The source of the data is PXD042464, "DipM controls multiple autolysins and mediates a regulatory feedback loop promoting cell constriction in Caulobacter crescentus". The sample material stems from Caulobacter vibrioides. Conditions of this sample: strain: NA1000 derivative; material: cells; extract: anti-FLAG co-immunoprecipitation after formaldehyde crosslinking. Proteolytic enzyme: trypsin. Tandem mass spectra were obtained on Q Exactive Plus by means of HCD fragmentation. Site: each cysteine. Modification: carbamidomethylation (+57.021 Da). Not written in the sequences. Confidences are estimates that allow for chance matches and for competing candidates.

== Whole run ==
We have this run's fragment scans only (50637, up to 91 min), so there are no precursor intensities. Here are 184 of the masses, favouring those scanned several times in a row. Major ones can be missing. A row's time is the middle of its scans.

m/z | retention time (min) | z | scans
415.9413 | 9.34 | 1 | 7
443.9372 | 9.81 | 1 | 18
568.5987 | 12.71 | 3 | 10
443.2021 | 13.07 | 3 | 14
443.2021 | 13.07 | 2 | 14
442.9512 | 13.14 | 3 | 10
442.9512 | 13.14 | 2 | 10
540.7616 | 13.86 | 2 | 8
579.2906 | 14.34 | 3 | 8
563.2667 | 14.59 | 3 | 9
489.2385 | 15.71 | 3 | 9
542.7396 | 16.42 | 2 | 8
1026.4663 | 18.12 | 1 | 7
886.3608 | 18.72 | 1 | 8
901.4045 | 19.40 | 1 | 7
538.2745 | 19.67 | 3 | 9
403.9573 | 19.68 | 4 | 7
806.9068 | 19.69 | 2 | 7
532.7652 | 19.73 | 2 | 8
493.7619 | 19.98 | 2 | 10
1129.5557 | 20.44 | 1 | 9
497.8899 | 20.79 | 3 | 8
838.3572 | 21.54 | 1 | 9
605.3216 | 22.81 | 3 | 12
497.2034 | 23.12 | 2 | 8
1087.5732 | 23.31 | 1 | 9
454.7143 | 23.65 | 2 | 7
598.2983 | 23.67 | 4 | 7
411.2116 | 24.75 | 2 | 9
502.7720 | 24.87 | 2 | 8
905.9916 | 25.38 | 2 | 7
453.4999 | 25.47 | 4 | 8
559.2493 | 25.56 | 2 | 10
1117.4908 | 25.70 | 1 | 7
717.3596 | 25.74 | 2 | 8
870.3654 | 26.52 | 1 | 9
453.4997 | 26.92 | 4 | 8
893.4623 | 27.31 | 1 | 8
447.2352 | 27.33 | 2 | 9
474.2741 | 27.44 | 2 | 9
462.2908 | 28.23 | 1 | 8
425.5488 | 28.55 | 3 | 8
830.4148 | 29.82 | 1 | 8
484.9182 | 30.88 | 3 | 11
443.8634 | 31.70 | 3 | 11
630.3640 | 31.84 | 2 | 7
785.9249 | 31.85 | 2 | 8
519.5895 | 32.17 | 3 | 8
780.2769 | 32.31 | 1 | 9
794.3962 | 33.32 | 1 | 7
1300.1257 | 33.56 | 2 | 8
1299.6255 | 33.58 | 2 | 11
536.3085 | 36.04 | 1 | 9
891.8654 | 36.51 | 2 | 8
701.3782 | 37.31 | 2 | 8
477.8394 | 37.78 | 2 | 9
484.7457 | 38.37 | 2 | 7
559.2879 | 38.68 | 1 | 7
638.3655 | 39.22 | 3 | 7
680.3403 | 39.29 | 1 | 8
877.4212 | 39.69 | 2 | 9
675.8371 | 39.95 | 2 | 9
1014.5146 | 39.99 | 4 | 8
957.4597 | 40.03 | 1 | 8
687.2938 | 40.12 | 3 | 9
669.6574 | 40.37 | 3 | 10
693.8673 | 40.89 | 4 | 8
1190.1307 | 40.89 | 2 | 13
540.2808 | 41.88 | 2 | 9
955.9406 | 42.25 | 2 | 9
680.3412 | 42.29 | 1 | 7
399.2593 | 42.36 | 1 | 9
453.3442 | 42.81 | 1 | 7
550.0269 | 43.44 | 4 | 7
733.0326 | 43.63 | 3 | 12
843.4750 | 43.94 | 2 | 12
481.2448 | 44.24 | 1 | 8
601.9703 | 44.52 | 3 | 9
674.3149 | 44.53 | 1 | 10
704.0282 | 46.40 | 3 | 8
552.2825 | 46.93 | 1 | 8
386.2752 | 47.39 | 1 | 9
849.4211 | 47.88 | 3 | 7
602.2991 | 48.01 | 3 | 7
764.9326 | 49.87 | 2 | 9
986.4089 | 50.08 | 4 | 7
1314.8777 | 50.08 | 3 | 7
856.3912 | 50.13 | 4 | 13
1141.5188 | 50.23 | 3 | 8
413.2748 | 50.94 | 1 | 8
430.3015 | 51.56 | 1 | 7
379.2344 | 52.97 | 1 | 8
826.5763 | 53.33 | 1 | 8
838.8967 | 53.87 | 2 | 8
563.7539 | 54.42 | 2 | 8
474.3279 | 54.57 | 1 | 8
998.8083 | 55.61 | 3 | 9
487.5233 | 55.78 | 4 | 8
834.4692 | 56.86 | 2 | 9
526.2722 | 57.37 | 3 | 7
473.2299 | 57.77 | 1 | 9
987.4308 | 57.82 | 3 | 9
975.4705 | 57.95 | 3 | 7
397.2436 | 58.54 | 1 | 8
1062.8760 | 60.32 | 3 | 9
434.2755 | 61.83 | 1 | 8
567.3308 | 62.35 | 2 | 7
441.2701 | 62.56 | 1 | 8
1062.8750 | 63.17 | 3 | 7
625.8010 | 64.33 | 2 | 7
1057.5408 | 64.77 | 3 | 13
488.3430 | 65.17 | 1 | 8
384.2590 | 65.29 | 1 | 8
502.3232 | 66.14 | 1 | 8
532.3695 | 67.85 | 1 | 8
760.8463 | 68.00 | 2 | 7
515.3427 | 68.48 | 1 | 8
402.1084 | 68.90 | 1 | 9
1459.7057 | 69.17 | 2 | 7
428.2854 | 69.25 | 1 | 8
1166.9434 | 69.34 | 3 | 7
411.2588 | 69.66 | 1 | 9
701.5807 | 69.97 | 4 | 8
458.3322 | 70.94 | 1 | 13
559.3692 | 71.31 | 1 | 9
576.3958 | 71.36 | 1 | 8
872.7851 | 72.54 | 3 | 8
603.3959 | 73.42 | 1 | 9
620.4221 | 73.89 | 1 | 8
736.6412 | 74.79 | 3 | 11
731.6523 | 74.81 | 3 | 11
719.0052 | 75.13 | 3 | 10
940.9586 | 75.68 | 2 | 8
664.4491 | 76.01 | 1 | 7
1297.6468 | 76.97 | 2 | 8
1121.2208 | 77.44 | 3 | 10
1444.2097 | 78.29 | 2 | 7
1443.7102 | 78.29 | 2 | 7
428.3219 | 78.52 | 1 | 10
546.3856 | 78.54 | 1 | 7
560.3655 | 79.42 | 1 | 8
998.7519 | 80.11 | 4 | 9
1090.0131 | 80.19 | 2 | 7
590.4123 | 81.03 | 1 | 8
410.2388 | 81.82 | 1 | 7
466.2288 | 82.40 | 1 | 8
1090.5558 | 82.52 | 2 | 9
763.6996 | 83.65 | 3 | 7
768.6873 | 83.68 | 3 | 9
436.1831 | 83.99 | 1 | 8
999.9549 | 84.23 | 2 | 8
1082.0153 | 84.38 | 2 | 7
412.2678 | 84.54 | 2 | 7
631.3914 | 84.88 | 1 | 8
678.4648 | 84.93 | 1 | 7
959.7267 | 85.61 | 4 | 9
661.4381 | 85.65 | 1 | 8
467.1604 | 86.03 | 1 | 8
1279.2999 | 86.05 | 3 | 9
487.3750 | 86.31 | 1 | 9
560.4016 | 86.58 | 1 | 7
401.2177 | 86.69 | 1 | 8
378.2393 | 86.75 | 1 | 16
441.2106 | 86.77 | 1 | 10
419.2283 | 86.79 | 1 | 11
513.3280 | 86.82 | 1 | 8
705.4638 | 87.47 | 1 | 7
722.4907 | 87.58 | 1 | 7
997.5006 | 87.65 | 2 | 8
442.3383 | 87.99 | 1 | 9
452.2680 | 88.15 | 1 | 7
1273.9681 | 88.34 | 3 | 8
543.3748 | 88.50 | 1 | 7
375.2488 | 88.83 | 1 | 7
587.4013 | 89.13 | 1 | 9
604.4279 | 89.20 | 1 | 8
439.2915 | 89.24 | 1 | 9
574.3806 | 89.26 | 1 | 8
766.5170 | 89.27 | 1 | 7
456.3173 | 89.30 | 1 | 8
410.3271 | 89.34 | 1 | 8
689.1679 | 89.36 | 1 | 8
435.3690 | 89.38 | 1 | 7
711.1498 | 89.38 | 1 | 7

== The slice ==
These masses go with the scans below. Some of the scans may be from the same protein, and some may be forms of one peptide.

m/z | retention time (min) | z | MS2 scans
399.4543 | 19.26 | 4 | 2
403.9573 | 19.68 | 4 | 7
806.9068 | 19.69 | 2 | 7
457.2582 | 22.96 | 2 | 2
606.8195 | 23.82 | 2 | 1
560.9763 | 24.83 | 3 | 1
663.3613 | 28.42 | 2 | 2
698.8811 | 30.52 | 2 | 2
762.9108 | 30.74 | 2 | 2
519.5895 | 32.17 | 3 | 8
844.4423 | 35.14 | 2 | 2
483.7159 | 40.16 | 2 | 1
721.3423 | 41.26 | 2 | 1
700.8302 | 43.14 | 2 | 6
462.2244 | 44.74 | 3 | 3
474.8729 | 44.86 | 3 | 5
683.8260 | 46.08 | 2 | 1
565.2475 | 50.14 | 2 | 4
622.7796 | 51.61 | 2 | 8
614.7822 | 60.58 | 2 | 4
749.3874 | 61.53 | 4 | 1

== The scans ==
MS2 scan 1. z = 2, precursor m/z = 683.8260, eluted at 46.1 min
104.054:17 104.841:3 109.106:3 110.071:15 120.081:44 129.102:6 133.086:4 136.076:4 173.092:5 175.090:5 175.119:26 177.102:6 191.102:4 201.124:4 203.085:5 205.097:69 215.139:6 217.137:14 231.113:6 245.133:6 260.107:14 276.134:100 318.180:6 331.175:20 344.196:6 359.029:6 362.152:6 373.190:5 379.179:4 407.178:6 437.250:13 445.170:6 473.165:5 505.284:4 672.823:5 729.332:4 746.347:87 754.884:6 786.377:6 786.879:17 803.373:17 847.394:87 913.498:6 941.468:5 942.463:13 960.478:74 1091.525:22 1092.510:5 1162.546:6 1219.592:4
Best candidate: FGAMLTPD(-18.01)DYVR
Estimated probability: 0.45
Alternative assignments: FGAMLTPDD(-18.01)YVR 0.45
From: Soluble lytic murein transglycosylase SdpA (sdpA, A0A0H3C7P1)
Identified fragments, taking the likeliest candidate: 276.134 = b3 | 746.347 = y6 | 847.394 = y7 | 960.478 = y8 | 205.097 = b2 | 120.081 = F immonium | 175.119 = y1 | 1091.525 = y9 | 104.054 = M immonium | 217.137 = internal-ML-CO | 260.107 = internal-GAM | 942.463 = y8-H2O | 437.250 = y3 | 177.102 = a2 | 407.178 = b4 | 245.133 = internal-ML | 215.139 = internal-LT | 1162.546 = y10 | 203.085 = internal-AM | 175.090 = internal-AM-CO | 473.165 = internal-PD(-18.01)DY | 373.190 = internal-GAML | 136.076 = Y immonium | 379.179 = a4

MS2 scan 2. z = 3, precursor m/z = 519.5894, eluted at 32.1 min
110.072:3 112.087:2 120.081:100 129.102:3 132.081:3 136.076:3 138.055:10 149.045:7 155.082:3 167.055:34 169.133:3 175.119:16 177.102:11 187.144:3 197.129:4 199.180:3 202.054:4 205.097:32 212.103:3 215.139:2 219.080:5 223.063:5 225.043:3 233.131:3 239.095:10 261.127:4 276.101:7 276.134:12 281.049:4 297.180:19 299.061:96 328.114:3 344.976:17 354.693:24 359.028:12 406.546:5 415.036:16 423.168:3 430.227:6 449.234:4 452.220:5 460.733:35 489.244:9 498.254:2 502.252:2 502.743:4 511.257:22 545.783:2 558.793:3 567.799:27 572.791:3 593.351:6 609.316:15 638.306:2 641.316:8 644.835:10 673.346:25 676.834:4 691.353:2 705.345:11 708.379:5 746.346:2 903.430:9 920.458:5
Best candidate: FGAM(+15.99)LTPDDYVRR
Estimated probability: 0.99
From: Soluble lytic murein transglycosylase SdpA (sdpA, A0A0H3C7P1)
Identified fragments: 120.081 = F immonium | 460.733 = y7 2+ | 205.097 = b2 | 567.799 = y9 2+ | 673.346 = y12-CH4SO 2+ | 354.693 = y5 2+ | 511.257 = y8 2+ | 297.180 = y4 2+ | 175.119 = y1 | 609.316 = y10-CH4SO 2+ | 276.134 = b3 | 705.345 = y12 2+ | 177.102 = a2 | 644.835 = y11-CH4SO 2+ | 903.430 = y7-NH3 | 641.316 = y10 2+ | 276.101 = internal-GAM(+15.99) | 593.351 = y4 | 920.458 = y7 | 452.220 = y7-NH3 2+ | 708.379 = y5 | 219.080 = internal-AM(+15.99) | 261.127 = internal-M(+15.99)L | 197.129 = internal-LT-H2O | 502.743 = y8-NH3 2+ | 676.834 = y11 2+ | 558.793 = y9-H2O 2+ | 328.114 = internal-PDD | 233.131 = internal-M(+15.99)L-CO | 423.168 = b4 | 136.076 = Y immonium | 187.144 = internal-LT-CO | 112.087 = R-NH3 immonium | 746.346 = internal-PDDYVR | 502.252 = y8-H2O 2+ | 215.139 = internal-LT | 691.353 = y5-NH3 | 498.254 = precursor-CH4SO 3+

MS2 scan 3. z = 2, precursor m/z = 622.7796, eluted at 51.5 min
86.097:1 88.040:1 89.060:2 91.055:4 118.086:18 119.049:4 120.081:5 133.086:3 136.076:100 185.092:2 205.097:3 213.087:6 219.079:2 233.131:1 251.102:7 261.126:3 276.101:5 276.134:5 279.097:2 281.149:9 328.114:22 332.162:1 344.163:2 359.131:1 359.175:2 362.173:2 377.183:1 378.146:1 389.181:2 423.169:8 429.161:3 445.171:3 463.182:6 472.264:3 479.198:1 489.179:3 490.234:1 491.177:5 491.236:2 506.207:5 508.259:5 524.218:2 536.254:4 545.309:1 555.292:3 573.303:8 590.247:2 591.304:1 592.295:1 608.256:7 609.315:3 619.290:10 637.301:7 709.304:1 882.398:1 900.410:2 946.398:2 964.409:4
Compared with scan 2, the neutral mass is about 312.20 Da lighter. Shared peaks include that scan's b2, b3 and b4. Shifted by that mass: that scan's y4 to 281.149 (y2 here), y7 to 608.256 (y5 here).
Best candidate: FGAM(+15.99)LTPDDYV
Estimated probability: 0.99
From: Soluble lytic murein transglycosylase SdpA (sdpA, A0A0H3C7P1)
Identified fragments: 136.076 = Y immonium | 328.114 = internal-PDD | 118.086 = y1 | 619.290 = b6-H2O | 281.149 = y2 | 423.169 = b4 | 573.303 = b6-CH4SO | 637.301 = b6 | 251.102 = internal-DY-CO | 608.256 = y5 | 213.087 = internal-PD | 276.101 = internal-GAM(+15.99) | 491.177 = internal-PDDY | 508.259 = a5 | 276.134 = b3 | 120.081 = F immonium | 536.254 = b5 | 964.409 = b9 | 261.126 = internal-M(+15.99)L | 429.161 = internal-TPDD | 205.097 = b2 | 279.097 = internal-DY | 946.398 = b9-H2O | 590.247 = y5-H2O | 219.079 = internal-AM(+15.99) | 344.163 = internal-M(+15.99)LT-H2O | 185.092 = internal-PD-CO | 900.410 = b9-CH4SO | 362.173 = internal-M(+15.99)LT | 86.097 = L/I immonium | 233.131 = internal-M(+15.99)L-CO | 332.162 = internal-AM(+15.99)L | 709.304 = y6 | 88.040 = D immonium

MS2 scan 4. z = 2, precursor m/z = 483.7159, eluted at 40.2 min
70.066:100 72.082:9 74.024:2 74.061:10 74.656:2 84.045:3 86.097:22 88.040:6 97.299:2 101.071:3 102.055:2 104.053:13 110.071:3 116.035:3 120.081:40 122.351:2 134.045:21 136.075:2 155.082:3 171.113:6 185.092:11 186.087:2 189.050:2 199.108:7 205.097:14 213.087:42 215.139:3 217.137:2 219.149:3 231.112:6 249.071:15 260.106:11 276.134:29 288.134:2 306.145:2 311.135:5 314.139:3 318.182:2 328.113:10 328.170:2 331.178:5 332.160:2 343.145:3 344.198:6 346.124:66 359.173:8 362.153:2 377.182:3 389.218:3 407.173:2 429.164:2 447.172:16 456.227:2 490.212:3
Best candidate: FGAMLTPDD
Estimated probability: 0.99
From: Soluble lytic murein transglycosylase SdpA (sdpA, A0A0H3C7P1)
Identified fragments: 70.066 = P immonium | 346.124 = y3 | 213.087 = internal-PD | 120.081 = F immonium | 276.134 = b3 | 86.097 = L/I immonium | 134.045 = y1 | 447.172 = y4 | 249.071 = y2 | 205.097 = b2 | 104.053 = M immonium | 260.106 = internal-GAM | 185.092 = internal-PD-CO | 328.113 = y3-H2O | 74.061 = T immonium | 199.108 = internal-TP | 171.113 = internal-TP-CO | 88.040 = D immonium | 215.139 = internal-LT | 116.035 = y1-H2O | 407.173 = b4 | 429.164 = y4-H2O

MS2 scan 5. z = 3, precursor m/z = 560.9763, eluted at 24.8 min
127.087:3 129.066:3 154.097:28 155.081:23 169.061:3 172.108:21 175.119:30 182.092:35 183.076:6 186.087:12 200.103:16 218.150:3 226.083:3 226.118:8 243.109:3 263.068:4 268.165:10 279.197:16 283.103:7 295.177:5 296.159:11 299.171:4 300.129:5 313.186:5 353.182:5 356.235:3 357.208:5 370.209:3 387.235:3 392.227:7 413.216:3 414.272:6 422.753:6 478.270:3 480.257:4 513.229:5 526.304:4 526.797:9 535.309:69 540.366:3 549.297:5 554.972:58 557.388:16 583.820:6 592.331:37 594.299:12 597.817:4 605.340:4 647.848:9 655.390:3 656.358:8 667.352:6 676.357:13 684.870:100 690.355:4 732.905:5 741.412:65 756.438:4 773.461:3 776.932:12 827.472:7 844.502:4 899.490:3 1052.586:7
Best candidate: QAIGQNPQATDLIRR
Estimated probability: 0.99
From: Soluble lytic murein transglycosylase SdpA (sdpA, A0A0H3C7P1)
Identified fragments: 684.870 = y12 2+ | 535.309 = y9 2+ | 741.412 = y13 2+ | 554.972 = precursor-H2O 3+ | 592.331 = y10 2+ | 182.092 = b2-H2O | 175.119 = y1 | 172.108 = a2 | 279.197 = y4 2+ | 557.388 = y4 | 200.103 = b2 | 676.357 = y12-NH3 2+ | 186.087 = internal-GQ | 594.299 = b6-H2O | 776.932 = y14 2+ | 296.159 = b3-NH3 | 526.797 = y9-NH3 2+ | 647.848 = y11-NH3 2+ | 656.358 = y11 2+ | 226.118 = internal-PQ | 1052.586 = y9-NH3 | 827.472 = y7-NH3 | 183.076 = b2-NH3 | 583.820 = y10-NH3 2+ | 422.753 = y7 2+ | 313.186 = b3 | 513.229 = internal-PQATD | 353.182 = b4-NH3 | 300.129 = internal-GQN | 295.177 = b3-H2O | 732.905 = y13-NH3 2+ | 299.171 = internal-IGQ | 756.438 = y6-NH3 | 480.257 = b5-H2O | 844.502 = y7 | 526.304 = y9-H2O 2+ | 478.270 = y8-NH3 2+ | 540.366 = y4-NH3 | 243.109 = internal-QN | 413.216 = internal-IGQN | 387.235 = y6 2+ | 773.461 = y6 | 655.390 = y5-NH3 | 370.209 = b4

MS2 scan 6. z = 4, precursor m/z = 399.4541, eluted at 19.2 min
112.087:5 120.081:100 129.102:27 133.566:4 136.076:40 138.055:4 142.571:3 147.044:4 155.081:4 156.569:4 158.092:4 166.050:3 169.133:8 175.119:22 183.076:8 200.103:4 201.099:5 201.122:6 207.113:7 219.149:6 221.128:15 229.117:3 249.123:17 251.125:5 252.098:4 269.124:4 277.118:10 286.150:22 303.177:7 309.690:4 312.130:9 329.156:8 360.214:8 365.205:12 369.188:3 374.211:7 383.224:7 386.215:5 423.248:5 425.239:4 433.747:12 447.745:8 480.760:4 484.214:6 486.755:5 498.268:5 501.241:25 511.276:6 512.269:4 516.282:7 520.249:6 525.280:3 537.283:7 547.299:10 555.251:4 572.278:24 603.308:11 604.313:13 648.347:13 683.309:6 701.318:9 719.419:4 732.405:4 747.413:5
Best candidate: TFRDKVFEADT(-18.01)QR
Estimated probability: 0.90
From: Soluble lytic murein transglycosylase SdpA (sdpA, A0A0H3C7P1)
Identified fragments: 120.081 = F immonium | 501.241 = y4 | 572.278 = y5 | 175.119 = y1 | 286.150 = y2-NH3 | 249.123 = b2 | 221.128 = a2 | 648.347 = b5 | 365.205 = b6-H2O 2+ | 277.118 = internal-FE | 547.299 = internal-FRDK | 701.318 = y6 | 447.745 = b7 2+ | 374.211 = b6 2+ | 303.177 = y2 | 520.249 = b4 | 683.309 = y6-H2O | 484.214 = y4-NH3 | 747.413 = b6 | 112.087 = R-NH3 immonium | 386.215 = y3 | 251.125 = y4 2+ | 719.419 = a6 | 158.092 = y1-NH3 | 555.251 = y5-NH3 | 512.269 = b8 2+ | 369.188 = y3-NH3

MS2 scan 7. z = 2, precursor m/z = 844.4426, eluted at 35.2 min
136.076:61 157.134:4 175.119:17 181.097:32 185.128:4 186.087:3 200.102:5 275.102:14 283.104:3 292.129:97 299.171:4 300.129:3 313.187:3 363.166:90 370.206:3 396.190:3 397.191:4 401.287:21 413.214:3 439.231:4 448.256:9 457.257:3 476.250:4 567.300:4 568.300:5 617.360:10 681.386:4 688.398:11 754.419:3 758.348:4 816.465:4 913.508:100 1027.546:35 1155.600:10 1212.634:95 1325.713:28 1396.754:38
Best candidate: YQAIGQNPQATDLIR
Estimated probability: 0.99
From: Soluble lytic murein transglycosylase SdpA (sdpA, A0A0H3C7P1)
Identified fragments: 913.508 = y8 | 292.129 = b2 | 1212.634 = y11 | 363.166 = b3 | 136.076 = Y immonium | 1396.754 = y13 | 1027.546 = y9 | 1325.713 = y12 | 401.287 = y3 | 175.119 = y1 | 275.102 = b2-NH3 | 688.398 = y6 | 1155.600 = y10 | 617.360 = y5 | 448.256 = y8-H2O 2+ | 200.102 = internal-QA | 185.128 = internal-AI | 816.465 = y7 | 157.134 = internal-AI-CO | 476.250 = b4 | 758.348 = b7-NH3 | 299.171 = internal-IGQ | 370.206 = internal-QAIG | 413.214 = internal-IGQN | 300.129 = internal-GQN | 457.257 = y8 2+ | 313.187 = internal-QAI | 186.087 = internal-GQ

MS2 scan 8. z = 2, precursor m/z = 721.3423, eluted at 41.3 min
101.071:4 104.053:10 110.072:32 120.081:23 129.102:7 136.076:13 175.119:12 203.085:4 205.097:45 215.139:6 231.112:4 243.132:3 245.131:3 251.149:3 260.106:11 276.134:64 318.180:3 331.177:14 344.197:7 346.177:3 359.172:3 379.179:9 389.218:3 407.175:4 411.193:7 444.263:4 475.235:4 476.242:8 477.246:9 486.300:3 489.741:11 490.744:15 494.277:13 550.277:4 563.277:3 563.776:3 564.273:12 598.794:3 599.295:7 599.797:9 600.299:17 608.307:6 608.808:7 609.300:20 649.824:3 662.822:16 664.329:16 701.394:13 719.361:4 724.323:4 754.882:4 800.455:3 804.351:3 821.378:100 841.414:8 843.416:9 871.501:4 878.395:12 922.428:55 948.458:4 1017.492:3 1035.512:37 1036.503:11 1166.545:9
Best candidate: none found

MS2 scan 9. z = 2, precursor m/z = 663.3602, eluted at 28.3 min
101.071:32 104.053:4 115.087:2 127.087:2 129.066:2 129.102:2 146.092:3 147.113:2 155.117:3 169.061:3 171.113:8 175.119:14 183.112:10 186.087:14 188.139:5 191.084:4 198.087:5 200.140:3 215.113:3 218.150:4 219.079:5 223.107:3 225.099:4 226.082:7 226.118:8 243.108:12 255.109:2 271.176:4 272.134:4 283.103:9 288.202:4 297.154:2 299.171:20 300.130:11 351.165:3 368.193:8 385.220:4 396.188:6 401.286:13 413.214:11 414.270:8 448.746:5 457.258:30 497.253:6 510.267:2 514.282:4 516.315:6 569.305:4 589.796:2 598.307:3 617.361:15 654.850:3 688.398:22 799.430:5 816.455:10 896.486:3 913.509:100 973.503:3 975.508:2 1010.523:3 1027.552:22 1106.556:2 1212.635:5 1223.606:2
Compared with scan 7, the neutral mass is about 362.16 Da lighter. Recurring here: that scan's y3, y5, y6, y7, y8, y8 2+, y9 and y11.
Best candidate: IGQNPQATDLIR
Estimated probability: 0.99
From: Soluble lytic murein transglycosylase SdpA (sdpA, A0A0H3C7P1)
Identified fragments: 913.509 = y8 | 101.071 = Q immonium | 457.258 = y8 2+ | 688.398 = y6 | 1027.552 = y9 | 299.171 = b3 | 617.361 = y5 | 175.119 = y1 | 186.087 = internal-GQ | 401.286 = y3 | 243.108 = internal-QN | 413.214 = b4 | 300.130 = internal-GQN | 816.455 = y7 | 171.113 = b2 | 226.118 = internal-PQ | 516.315 = y4 | 396.188 = b4-NH3 | 1212.635 = y11 | 448.746 = y8-NH3 2+ | 799.430 = y7-NH3 | 569.305 = y10-H2O 2+ | 288.202 = y2 | 385.220 = a4 | 271.176 = a3 | 514.282 = y9 2+ | 215.113 = internal-QN-CO | 598.307 = y11-NH3 2+ | 654.850 = precursor-NH3 2+ | 896.486 = y8-NH3 | 1010.523 = y9-NH3 | 297.154 = internal-PQA | 510.267 = b5

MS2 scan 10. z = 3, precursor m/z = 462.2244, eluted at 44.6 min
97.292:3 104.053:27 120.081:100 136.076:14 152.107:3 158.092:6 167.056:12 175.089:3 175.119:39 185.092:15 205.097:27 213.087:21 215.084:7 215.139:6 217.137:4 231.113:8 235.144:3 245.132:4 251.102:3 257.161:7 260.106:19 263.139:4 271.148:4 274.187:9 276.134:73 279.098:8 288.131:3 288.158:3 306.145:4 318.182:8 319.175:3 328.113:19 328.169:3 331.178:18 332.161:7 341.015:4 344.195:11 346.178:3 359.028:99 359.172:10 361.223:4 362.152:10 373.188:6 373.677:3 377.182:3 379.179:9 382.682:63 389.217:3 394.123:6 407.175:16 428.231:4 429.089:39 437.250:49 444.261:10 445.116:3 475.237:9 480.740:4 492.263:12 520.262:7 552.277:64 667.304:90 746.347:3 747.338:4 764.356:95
Against scan 4, the neutral mass is about 418.23 Da heavier. Shared peaks include that scan's b2, b3 and b4. Shifted by that mass: scan 4's y1 to 552.277 (y4 here), y2 to 667.304 (y5 here), y3 to 764.356 (y6 here).
Best candidate: FGAMLTPDDYVR
Estimated probability: 0.99
From: Soluble lytic murein transglycosylase SdpA (sdpA, A0A0H3C7P1)
Identified fragments: 120.081 = F immonium | 764.356 = y6 | 667.304 = y5 | 276.134 = b3 | 552.277 = y4 | 382.682 = y6 2+ | 437.250 = y3 | 175.119 = y1 | 205.097 = b2 | 104.053 = M immonium | 213.087 = internal-PD | 328.113 = internal-PDD | 260.106 = internal-GAM | 407.175 = b4 | 185.092 = internal-PD-CO | 136.076 = Y immonium | 492.263 = a5 | 379.179 = a4 | 274.187 = y2 | 279.098 = internal-DY | 257.161 = y2-NH3 | 520.262 = b5 | 215.139 = internal-LT | 158.092 = y1-NH3 | 394.123 = internal-DDY | 373.188 = internal-GAML | 480.740 = y8-H2O 2+ | 245.132 = internal-ML | 217.137 = internal-ML-CO | 263.139 = internal-YV | 235.144 = internal-YV-CO | 346.178 = internal-MLT | 746.347 = y6-H2O | 251.102 = internal-DY-CO | 373.677 = y6-H2O 2+ | 328.169 = internal-MLT-H2O

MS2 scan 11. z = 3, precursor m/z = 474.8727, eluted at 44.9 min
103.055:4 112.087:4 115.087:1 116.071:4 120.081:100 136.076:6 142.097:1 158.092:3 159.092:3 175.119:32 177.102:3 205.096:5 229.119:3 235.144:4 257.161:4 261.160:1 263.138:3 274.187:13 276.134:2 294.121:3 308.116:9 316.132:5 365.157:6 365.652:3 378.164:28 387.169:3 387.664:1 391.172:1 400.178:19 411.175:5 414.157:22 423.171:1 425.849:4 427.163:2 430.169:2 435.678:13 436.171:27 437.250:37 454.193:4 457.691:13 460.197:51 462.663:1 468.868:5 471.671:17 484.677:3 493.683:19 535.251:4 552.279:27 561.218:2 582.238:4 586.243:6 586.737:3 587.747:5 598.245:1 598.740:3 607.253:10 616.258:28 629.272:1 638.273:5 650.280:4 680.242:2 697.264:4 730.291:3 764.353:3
Against scan 10, the neutral mass is about 37.94 Da heavier. Recurring here: scan 10's b2, b3, y1, y2, y3 and y4.
Best candidate: FGAMLTPDDYVR with a calcium ion in place of two protons (+37.947 Da) (unlocalised)
Estimated probability: 0.90
From: Soluble lytic murein transglycosylase SdpA (sdpA, A0A0H3C7P1)
Identified fragments: 120.081 = F immonium | 437.250 = y3 | 175.119 = y1 | 378.164 = internal-DYV | 552.279 = y4 | 274.187 = y2 | 136.076 = Y immonium | 638.273 = y11 2+ | 468.868 = precursor-H2O 3+ | 205.096 = b2 | 535.251 = y4-NH3 | 235.144 = internal-YV-CO | 425.849 = y11 3+ | 112.087 = R-NH3 immonium | 257.161 = y2-NH3 | 263.138 = internal-YV | 158.092 = y1-NH3 | 177.102 = a2 | 276.134 = b3 | 629.272 = y11-H2O 2+

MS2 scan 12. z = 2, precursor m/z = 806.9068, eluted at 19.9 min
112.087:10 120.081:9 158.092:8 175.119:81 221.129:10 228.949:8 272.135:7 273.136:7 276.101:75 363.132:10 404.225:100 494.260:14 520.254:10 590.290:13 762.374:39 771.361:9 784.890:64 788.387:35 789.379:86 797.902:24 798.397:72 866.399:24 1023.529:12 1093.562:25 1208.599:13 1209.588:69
Compared with scan 6, the neutral mass is about 18.01 Da heavier. Shared peaks include that scan's b4 and y1. Shifted by that mass: that scan's y3 to 404.225, y5 to 590.290.
Best candidate: TFRDKVFEADTQR
Estimated probability: 0.99
From: Soluble lytic murein transglycosylase SdpA (sdpA, A0A0H3C7P1)
Identified fragments: 404.225 = y3 | 175.119 = y1 | 798.397 = precursor-NH3 2+ | 1209.588 = b10 | 1093.562 = y9 | 866.399 = y7 | 797.902 = precursor-H2O 2+ | 590.290 = y5 | 1208.599 = y10 | 1023.529 = b8 | 520.254 = b4 | 112.087 = R-NH3 immonium | 221.129 = a2 | 120.081 = F immonium | 158.092 = y1-NH3 | 272.135 = internal-RD

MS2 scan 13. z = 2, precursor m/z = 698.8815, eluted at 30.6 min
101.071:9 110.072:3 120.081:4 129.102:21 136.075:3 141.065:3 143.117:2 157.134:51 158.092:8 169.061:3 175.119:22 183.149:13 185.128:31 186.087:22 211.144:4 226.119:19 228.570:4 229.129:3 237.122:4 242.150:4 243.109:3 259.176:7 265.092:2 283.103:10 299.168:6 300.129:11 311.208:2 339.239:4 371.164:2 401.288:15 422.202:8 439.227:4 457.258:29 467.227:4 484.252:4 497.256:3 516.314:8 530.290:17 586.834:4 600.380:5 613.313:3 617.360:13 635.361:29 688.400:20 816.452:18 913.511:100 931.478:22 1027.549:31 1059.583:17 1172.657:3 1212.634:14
Compared with scan 9, the neutral mass is about 71.04 Da heavier. Shared peaks include that scan's y4, y5, y6, y7, y8, y8 2+, y9 and y11. Shifted by that mass: that scan's b2 to 242.150 (b3 here), b4 to 484.252 (b5 here).
Best candidate: AIGQNPQATDLIR
Estimated probability: 0.99
From: Soluble lytic murein transglycosylase SdpA (sdpA, A0A0H3C7P1)
Identified fragments: 913.511 = y8 | 157.134 = a2 | 185.128 = b2 | 1027.549 = y9 | 457.258 = y8 2+ | 175.119 = y1 | 186.087 = internal-GQ | 688.400 = y6 | 226.119 = internal-PQ | 816.452 = y7 | 401.288 = y3 | 1212.634 = y11 | 617.360 = y5 | 300.129 = internal-GQN | 101.071 = Q immonium | 516.314 = y4 | 158.092 = y1-NH3 | 484.252 = b5 | 242.150 = b3 | 467.227 = b5-NH3 | 243.109 = internal-QN

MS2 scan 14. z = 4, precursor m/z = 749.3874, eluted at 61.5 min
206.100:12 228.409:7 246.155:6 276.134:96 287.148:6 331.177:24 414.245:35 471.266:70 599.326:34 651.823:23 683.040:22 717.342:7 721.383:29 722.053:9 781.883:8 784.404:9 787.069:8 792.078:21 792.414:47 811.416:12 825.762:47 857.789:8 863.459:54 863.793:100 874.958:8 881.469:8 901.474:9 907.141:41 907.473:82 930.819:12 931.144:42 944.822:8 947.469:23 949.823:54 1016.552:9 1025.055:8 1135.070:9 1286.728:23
Best candidate: FGAMLTPDDYVRRADILLYGQQGPAAR
Estimated probability: 0.99
From: Soluble lytic murein transglycosylase SdpA (sdpA, A0A0H3C7P1)
Identified fragments: 863.793 = y23 3+ M+1 | 276.134 = b3 | 907.473 = y24 3+ M+1 | 471.266 = y5 | 949.823 = y26 3+ | 863.459 = y23 3+ | 825.762 = y22 3+ | 792.414 = y21 3+ M+1 | 907.141 = y24 3+ | 414.245 = y4 | 599.326 = y6 | 721.383 = y19 3+ | 947.469 = y9 | 1286.728 = y12 | 683.040 = y18 3+ | 792.078 = y21 3+ | 930.819 = y25 3+ | 784.404 = y8 | 246.155 = y2

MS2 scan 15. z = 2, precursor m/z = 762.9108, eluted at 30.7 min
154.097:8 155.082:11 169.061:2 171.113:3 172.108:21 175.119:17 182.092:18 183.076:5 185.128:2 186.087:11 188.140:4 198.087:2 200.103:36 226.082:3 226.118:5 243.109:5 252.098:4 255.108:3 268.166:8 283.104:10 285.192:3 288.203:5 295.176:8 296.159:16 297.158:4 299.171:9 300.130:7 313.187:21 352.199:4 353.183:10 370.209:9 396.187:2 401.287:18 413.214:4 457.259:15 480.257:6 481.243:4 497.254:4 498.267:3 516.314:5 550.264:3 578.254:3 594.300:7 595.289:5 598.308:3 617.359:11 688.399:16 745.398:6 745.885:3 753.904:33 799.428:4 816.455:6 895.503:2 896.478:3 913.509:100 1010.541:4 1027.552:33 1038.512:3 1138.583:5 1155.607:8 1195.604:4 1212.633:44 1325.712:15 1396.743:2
Compared with scan 13, this peptide measures about 128.06 Da heavier. The peaks in common include that scan's y4, y5, y6, y7, y8, y8 2+, y9 and y11. Shifted by that mass: that scan's b2 to 313.187 (b3 here), b3 to 370.209 (b4 here).
Best candidate: QAIGQNPQATDLIR
Estimated probability: 0.99
From: Soluble lytic murein transglycosylase SdpA (sdpA, A0A0H3C7P1)
Identified fragments: 913.509 = y8 | 1212.633 = y11 | 200.103 = b2 | 1027.552 = y9 | 753.904 = precursor-H2O 2+ | 313.187 = b3 | 172.108 = a2 | 182.092 = b2-H2O | 401.287 = y3 | 175.119 = y1 | 688.399 = y6 | 296.159 = b3-NH3 | 1325.712 = y12 | 457.259 = y8 2+ | 186.087 = internal-GQ | 617.359 = y5 | 353.183 = b4-NH3 | 370.209 = b4 | 299.171 = internal-IGQ | 1155.607 = y10 | 295.176 = b3-H2O | 594.300 = b6-H2O | 300.130 = internal-GQN | 816.455 = y7 | 480.257 = b5-H2O | 516.314 = y4 | 183.076 = b2-NH3 | 226.118 = internal-PQ | 243.109 = internal-QN | 288.203 = y2 | 1138.583 = y10-NH3 | 481.243 = b5-NH3 | 352.199 = b4-H2O | 1195.604 = y11-NH3 | 413.214 = internal-IGQN | 297.158 = internal-PQA | 799.428 = y7-NH3 | 498.267 = b5 | 896.478 = y8-NH3 | 171.113 = internal-IG | 598.308 = y11-NH3 2+ | 285.192 = a3 | 895.503 = y8-H2O | 1396.743 = y13 | 185.128 = internal-AI

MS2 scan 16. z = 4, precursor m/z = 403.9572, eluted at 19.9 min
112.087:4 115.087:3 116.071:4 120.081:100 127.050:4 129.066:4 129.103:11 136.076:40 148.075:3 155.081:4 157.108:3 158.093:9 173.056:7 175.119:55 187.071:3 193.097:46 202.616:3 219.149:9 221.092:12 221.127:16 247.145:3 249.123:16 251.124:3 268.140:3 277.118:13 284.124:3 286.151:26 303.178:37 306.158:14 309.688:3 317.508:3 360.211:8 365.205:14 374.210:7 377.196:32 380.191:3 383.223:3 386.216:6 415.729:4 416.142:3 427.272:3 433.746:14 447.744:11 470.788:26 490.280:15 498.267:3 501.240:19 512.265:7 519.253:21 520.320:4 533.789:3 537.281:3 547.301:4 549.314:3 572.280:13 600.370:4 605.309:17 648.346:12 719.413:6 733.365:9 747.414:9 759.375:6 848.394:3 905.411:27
Relative to scan 6, the neutral mass is about 18.01 Da heavier. The peaks in common include scan 6's b2, b5, b6, b6 2+, b7 2+, b8 2+, y1 and y2. Moved by the same mass: that scan's y4 to 519.253.
Best candidate: TFRDKVFEADTQR
Estimated probability: 0.99
From: Soluble lytic murein transglycosylase SdpA (sdpA, A0A0H3C7P1)
Identified fragments: 120.081 = F immonium | 175.119 = y1 | 303.178 = y2 | 286.151 = y2-NH3 | 519.253 = y4 | 501.240 = y4-H2O | 249.123 = b2 | 221.127 = a2 | 365.205 = b6-H2O 2+ | 277.118 = internal-FE | 572.280 = y5-H2O | 648.346 = b5 | 447.744 = b7 2+ | 219.149 = internal-VF-CO | 158.093 = y1-NH3 | 747.414 = b6 | 512.265 = b8 2+ | 374.210 = b6 2+ | 386.216 = y3-H2O | 112.087 = R-NH3 immonium | 547.301 = internal-FRDK | 157.108 = y1-H2O | 202.616 = y3 2+ | 848.394 = y7-H2O | 251.124 = y4-H2O 2+ | 187.071 = internal-AD | 247.145 = internal-VF

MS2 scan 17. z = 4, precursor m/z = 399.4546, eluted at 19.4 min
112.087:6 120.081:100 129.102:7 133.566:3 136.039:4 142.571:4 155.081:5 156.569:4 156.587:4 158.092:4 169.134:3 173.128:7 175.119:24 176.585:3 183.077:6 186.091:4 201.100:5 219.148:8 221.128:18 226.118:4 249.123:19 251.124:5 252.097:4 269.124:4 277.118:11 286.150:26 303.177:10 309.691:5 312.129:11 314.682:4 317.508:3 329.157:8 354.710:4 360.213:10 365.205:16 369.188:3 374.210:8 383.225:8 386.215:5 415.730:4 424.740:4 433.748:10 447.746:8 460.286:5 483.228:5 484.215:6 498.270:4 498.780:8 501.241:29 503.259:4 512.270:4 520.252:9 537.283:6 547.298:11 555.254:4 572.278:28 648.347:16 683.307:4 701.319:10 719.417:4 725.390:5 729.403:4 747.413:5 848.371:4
The same precursor as scan 6 and at about the same time. The peaks in common include scan 6's b8 2+, y1, y2, y3, y4, y4 2+, y5 and y6.
Best candidate: TFRDKVFEADT(-18.01)QR
Estimated probability: 0.90
From: Soluble lytic murein transglycosylase SdpA (sdpA, A0A0H3C7P1)
Identified fragments: 120.081 = F immonium | 501.241 = y4 | 572.278 = y5 | 286.150 = y2-NH3 | 175.119 = y1 | 249.123 = b2 | 221.128 = a2 | 648.347 = b5 | 365.205 = b6-H2O 2+ | 277.118 = internal-FE | 547.298 = internal-FRDK | 701.319 = y6 | 303.177 = y2 | 520.252 = b4 | 447.746 = b7 2+ | 374.210 = b6 2+ | 484.215 = y4-NH3 | 112.087 = R-NH3 immonium | 747.413 = b6 | 386.215 = y3 | 251.124 = y4 2+ | 483.228 = y4-H2O | 555.254 = y5-NH3 | 512.270 = b8 2+ | 719.417 = a6 | 158.092 = y1-NH3 | 503.259 = b8-H2O 2+ | 683.307 = y6-H2O | 729.403 = b6-H2O | 369.188 = y3-NH3

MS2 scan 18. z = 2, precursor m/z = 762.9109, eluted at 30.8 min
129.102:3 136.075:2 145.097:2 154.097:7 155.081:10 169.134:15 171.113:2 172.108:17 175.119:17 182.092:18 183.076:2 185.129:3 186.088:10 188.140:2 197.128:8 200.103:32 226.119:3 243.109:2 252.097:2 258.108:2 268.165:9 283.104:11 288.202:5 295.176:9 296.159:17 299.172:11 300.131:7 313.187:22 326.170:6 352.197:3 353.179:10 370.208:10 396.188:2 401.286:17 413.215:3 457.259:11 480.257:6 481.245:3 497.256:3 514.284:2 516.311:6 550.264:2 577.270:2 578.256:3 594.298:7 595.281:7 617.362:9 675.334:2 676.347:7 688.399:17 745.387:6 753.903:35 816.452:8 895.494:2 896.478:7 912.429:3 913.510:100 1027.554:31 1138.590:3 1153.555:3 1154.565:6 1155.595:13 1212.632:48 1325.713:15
The same precursor as scan 15 and at about the same time. Shared peaks include scan 15's y5, y6, y7, y8, y8 2+, y9, y11 and y12.
Best candidate: QAIGQNPQATDLIR
Estimated probability: 0.99
From: Soluble lytic murein transglycosylase SdpA (sdpA, A0A0H3C7P1)
Identified fragments: 913.510 = y8 | 1212.632 = y11 | 753.903 = precursor-H2O 2+ | 200.103 = b2 | 1027.554 = y9 | 313.187 = b3 | 182.092 = b2-H2O | 175.119 = y1 | 296.159 = b3-NH3 | 172.108 = a2 | 688.399 = y6 | 401.286 = y3 | 1325.713 = y12 | 457.259 = y8 2+ | 299.172 = internal-IGQ | 186.088 = internal-GQ | 353.179 = b4-NH3 | 370.208 = b4 | 617.362 = y5 | 295.176 = b3-H2O | 816.452 = y7 | 594.298 = b6-H2O | 595.281 = b6-NH3 | 896.478 = y8-NH3 | 300.131 = internal-GQN | 480.257 = b5-H2O | 516.311 = y4 | 288.202 = y2 | 413.215 = internal-IGQN | 1138.590 = y10-NH3 | 352.197 = b4-H2O | 226.119 = internal-PQ | 185.129 = internal-AI | 481.245 = b5-NH3 | 243.109 = internal-QN | 171.113 = internal-IG | 183.076 = b2-NH3 | 514.284 = y9 2+ | 895.494 = y8-H2O

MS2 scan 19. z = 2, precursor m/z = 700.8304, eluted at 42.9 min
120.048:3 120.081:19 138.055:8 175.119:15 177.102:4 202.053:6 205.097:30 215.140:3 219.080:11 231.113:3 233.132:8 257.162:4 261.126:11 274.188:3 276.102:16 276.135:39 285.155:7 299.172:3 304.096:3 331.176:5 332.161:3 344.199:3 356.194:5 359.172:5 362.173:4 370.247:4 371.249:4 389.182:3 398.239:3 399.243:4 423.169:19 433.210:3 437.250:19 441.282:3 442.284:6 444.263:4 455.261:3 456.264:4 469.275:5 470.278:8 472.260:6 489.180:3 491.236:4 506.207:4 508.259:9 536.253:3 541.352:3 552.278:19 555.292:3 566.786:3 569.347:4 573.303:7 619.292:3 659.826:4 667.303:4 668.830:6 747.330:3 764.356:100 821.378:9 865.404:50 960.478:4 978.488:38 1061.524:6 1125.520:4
Relative to scan 10, this peptide measures about 15.99 Da heavier. Recurring here: scan 10's b2, b3, y1, y2, y3, y4, y5 and y6. Shifted by that mass: that scan's b4 to 423.169, b5 to 536.253.
Best candidate: FGAM(+15.99)LTPDDYVR
Estimated probability: 0.99
From: Soluble lytic murein transglycosylase SdpA (sdpA, A0A0H3C7P1)
Identified fragments: 764.356 = y6 | 865.404 = y7 | 276.135 = b3 | 978.488 = y8 | 205.097 = b2 | 437.250 = y3 | 120.081 = F immonium | 552.278 = y4 | 423.169 = b4 | 276.102 = internal-GAM(+15.99) | 175.119 = y1 | 219.080 = internal-AM(+15.99) | 261.126 = internal-M(+15.99)L | 508.259 = a5 | 233.132 = internal-M(+15.99)L-CO | 573.303 = b6-CH4SO | 1061.524 = y9-CH4SO | 668.830 = precursor-CH4SO 2+ | 359.172 = b4-CH4SO | 1125.520 = y9 | 257.162 = y2-NH3 | 362.173 = internal-M(+15.99)LT | 177.102 = a2 | 667.303 = y5 | 960.478 = y8-H2O | 433.210 = y7 2+ | 619.292 = b6-H2O | 536.253 = b5 | 274.188 = y2 | 747.330 = y6-NH3 | 332.161 = internal-AM(+15.99)L | 215.140 = internal-LT

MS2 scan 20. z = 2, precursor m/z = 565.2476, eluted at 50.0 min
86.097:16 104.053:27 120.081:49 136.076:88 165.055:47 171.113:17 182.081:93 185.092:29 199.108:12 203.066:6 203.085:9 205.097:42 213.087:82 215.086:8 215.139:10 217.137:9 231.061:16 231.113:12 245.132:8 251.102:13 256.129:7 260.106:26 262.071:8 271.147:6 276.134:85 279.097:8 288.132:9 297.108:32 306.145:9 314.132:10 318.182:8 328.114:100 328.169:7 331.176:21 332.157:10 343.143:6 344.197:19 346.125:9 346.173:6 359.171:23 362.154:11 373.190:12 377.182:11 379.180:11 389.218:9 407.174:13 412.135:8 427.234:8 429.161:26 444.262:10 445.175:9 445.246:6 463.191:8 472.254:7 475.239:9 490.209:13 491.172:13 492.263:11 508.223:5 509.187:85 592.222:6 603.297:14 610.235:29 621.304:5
Compared with scan 4, this peptide measures about 163.06 Da heavier. Recurring here: scan 4's b2, b3 and b4. Moved by the same mass: scan 4's y1 to 297.108 (y2 here), y2 to 412.135 (y3 here), y3 to 509.187 (y4 here), y4 to 610.235 (y5 here).
Best candidate: FGAMLTPDDY
Estimated probability: 0.99
From: Soluble lytic murein transglycosylase SdpA (sdpA, A0A0H3C7P1)
Identified fragments: 328.114 = internal-PDD | 182.081 = y1 | 136.076 = Y immonium | 276.134 = b3 | 509.187 = y4 | 213.087 = internal-PD | 120.081 = F immonium | 205.097 = b2 | 297.108 = y2 | 185.092 = internal-PD-CO | 610.235 = y5 | 104.053 = M immonium | 429.161 = internal-TPDD | 260.106 = internal-GAM | 171.113 = internal-TP-CO | 86.097 = L/I immonium | 231.061 = internal-DD | 603.297 = b6-H2O | 491.172 = y4-H2O | 407.174 = b4 | 199.108 = internal-TP | 373.190 = internal-GAML | 379.180 = a4 | 314.132 = internal-TPD | 215.139 = internal-LT | 203.085 = internal-AM | 217.137 = internal-ML-CO | 245.132 = internal-ML | 412.135 = y3 | 279.097 = y2-H2O | 203.066 = internal-DD-CO | 592.222 = y5-H2O | 621.304 = b6

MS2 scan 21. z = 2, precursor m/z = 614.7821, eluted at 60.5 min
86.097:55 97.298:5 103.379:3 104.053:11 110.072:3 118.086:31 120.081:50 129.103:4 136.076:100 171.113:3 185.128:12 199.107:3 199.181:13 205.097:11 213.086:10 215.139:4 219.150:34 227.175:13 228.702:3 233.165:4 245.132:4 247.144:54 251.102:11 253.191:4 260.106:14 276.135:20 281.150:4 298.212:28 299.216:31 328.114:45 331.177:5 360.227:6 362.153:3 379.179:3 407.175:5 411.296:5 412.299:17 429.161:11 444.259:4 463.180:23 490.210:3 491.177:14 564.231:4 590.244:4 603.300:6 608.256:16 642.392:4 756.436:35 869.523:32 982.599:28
Compared with scan 3, this peptide measures about 15.99 Da lighter. Shared peaks include scan 3's b2, b3, y1, y2 and y5. Moved by the same mass: that scan's b4 to 407.175.
Best candidate: FGAMLTPDDYV
Estimated probability: 0.90
From: Soluble lytic murein transglycosylase SdpA (sdpA, A0A0H3C7P1)
Identified fragments: 136.076 = Y immonium | 86.097 = L/I immonium | 120.081 = F immonium | 328.114 = internal-PDD | 118.086 = y1 | 276.135 = b3 | 608.256 = y5 | 260.106 = internal-GAM | 491.177 = internal-PDDY | 205.097 = b2 | 429.161 = internal-TPDD | 104.053 = M immonium | 603.300 = b6-H2O | 407.175 = b4 | 281.150 = y2 | 590.244 = y5-H2O | 379.179 = a4

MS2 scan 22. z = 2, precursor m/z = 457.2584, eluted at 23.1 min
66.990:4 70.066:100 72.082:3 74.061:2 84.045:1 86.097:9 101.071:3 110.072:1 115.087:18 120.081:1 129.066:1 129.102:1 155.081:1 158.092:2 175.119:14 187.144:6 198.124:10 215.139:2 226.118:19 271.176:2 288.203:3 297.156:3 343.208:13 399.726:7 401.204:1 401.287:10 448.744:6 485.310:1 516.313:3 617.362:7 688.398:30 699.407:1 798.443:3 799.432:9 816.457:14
Compared with scan 9, this peptide measures about 412.20 Da lighter. Shared peaks include that scan's y1, y2, y3, y4, y5, y6 and y7.
Best candidate: PQATDLIR
Estimated probability: 0.99
From: Soluble lytic murein transglycosylase SdpA (sdpA, A0A0H3C7P1)
Identified fragments: 70.066 = P immonium | 688.398 = y6 | 226.118 = b2 | 816.457 = y7 | 175.119 = y1 | 401.287 = y3 | 198.124 = a2 | 799.432 = y7-NH3 | 86.097 = L/I immonium | 399.726 = y7-H2O 2+ | 617.362 = y5 | 448.744 = precursor-NH3 2+ | 297.156 = b3 | 101.071 = Q immonium | 288.203 = y2 | 516.313 = y4 | 798.443 = y7-H2O | 271.176 = y2-NH3 | 74.061 = T immonium | 158.092 = y1-NH3 | 84.045 = Q-NH3 immonium | 401.204 = internal-ATDL

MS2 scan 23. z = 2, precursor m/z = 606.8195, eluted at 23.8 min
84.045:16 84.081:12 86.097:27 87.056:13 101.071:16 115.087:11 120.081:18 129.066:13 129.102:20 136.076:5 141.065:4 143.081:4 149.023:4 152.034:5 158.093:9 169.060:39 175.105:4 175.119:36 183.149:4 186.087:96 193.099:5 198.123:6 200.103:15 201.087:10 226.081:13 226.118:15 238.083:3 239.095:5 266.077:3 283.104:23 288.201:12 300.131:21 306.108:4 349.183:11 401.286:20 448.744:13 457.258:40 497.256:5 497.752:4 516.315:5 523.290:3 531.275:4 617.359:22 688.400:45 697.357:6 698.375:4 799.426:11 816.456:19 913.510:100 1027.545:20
Compared with scan 9, the neutral mass is about 113.08 Da lighter. Shared peaks include scan 9's y3, y4, y5, y6, y7, y8, y8 2+ and y9. Moved by the same mass: that scan's b3 to 186.087 (b2 here), b4 to 300.131 (b3 here).
Best candidate: GQNPQATDLIR
Estimated probability: 0.99
From: Soluble lytic murein transglycosylase SdpA (sdpA, A0A0H3C7P1)
Identified fragments: 913.510 = y8 | 186.087 = b2 | 688.400 = y6 | 457.258 = y8 2+ | 169.060 = b2-NH3 | 175.119 = y1 | 86.097 = L/I immonium | 283.104 = b3-NH3 | 617.359 = y5 | 300.131 = b3 | 1027.545 = y9 | 401.286 = y3 | 816.456 = y7 | 84.045 = Q-NH3 immonium | 101.071 = Q immonium | 226.118 = internal-PQ | 200.103 = internal-QA | 87.056 = N immonium | 448.744 = y8-NH3 2+ | 288.201 = y2 | 799.426 = y7-NH3 | 158.093 = a2 | 198.123 = internal-PQ-CO | 516.315 = y4

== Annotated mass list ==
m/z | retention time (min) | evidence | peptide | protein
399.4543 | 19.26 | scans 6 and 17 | TFRDKVFEADT(-18.01)QR | sdpA
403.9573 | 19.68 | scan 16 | TFRDKVFEADTQR | sdpA
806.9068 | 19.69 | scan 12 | TFRDKVFEADTQR | sdpA
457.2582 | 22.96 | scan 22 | PQATDLIR | sdpA
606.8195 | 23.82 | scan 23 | GQNPQATDLIR | sdpA
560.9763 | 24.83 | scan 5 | QAIGQNPQATDLIRR | sdpA
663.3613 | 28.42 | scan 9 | IGQNPQATDLIR | sdpA
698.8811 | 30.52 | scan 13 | AIGQNPQATDLIR | sdpA
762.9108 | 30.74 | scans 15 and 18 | QAIGQNPQATDLIR | sdpA
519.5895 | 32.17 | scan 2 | FGAM(+15.99)LTPDDYVRR | sdpA
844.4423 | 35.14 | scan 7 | YQAIGQNPQATDLIR | sdpA
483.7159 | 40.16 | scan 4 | FGAMLTPDD | sdpA
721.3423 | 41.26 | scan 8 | not assigned | -
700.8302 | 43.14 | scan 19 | FGAM(+15.99)LTPDDYVR | sdpA
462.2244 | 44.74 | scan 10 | FGAMLTPDDYVR | sdpA
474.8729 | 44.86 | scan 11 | FGAMLTPDDYVR and a calcium ion in place of two protons (+37.947 Da), position not fixed by the fragments | sdpA
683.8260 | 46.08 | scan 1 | FGAMLTPD(-18.01)DYVR (site uncertain) | sdpA
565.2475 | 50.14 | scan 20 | FGAMLTPDDY | sdpA
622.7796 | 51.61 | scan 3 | FGAM(+15.99)LTPDDYV | sdpA
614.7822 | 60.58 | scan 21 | FGAMLTPDDYV | sdpA
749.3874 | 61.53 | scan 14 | FGAMLTPDDYVRRADILLYGQQGPAAR | sdpA

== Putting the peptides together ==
- Scans 1, 2, 3, 4, 5, 6, 7, 9, 10, 11, 12, 13, 14, 15, 16, 17, 18, 19, 20, 21, 22 and 23: 14 peptides of Soluble lytic murein transglycosylase SdpA (sdpA, A0A0H3C7P1). These scans cover residues 163-191 and 197-223 of its 699 residues.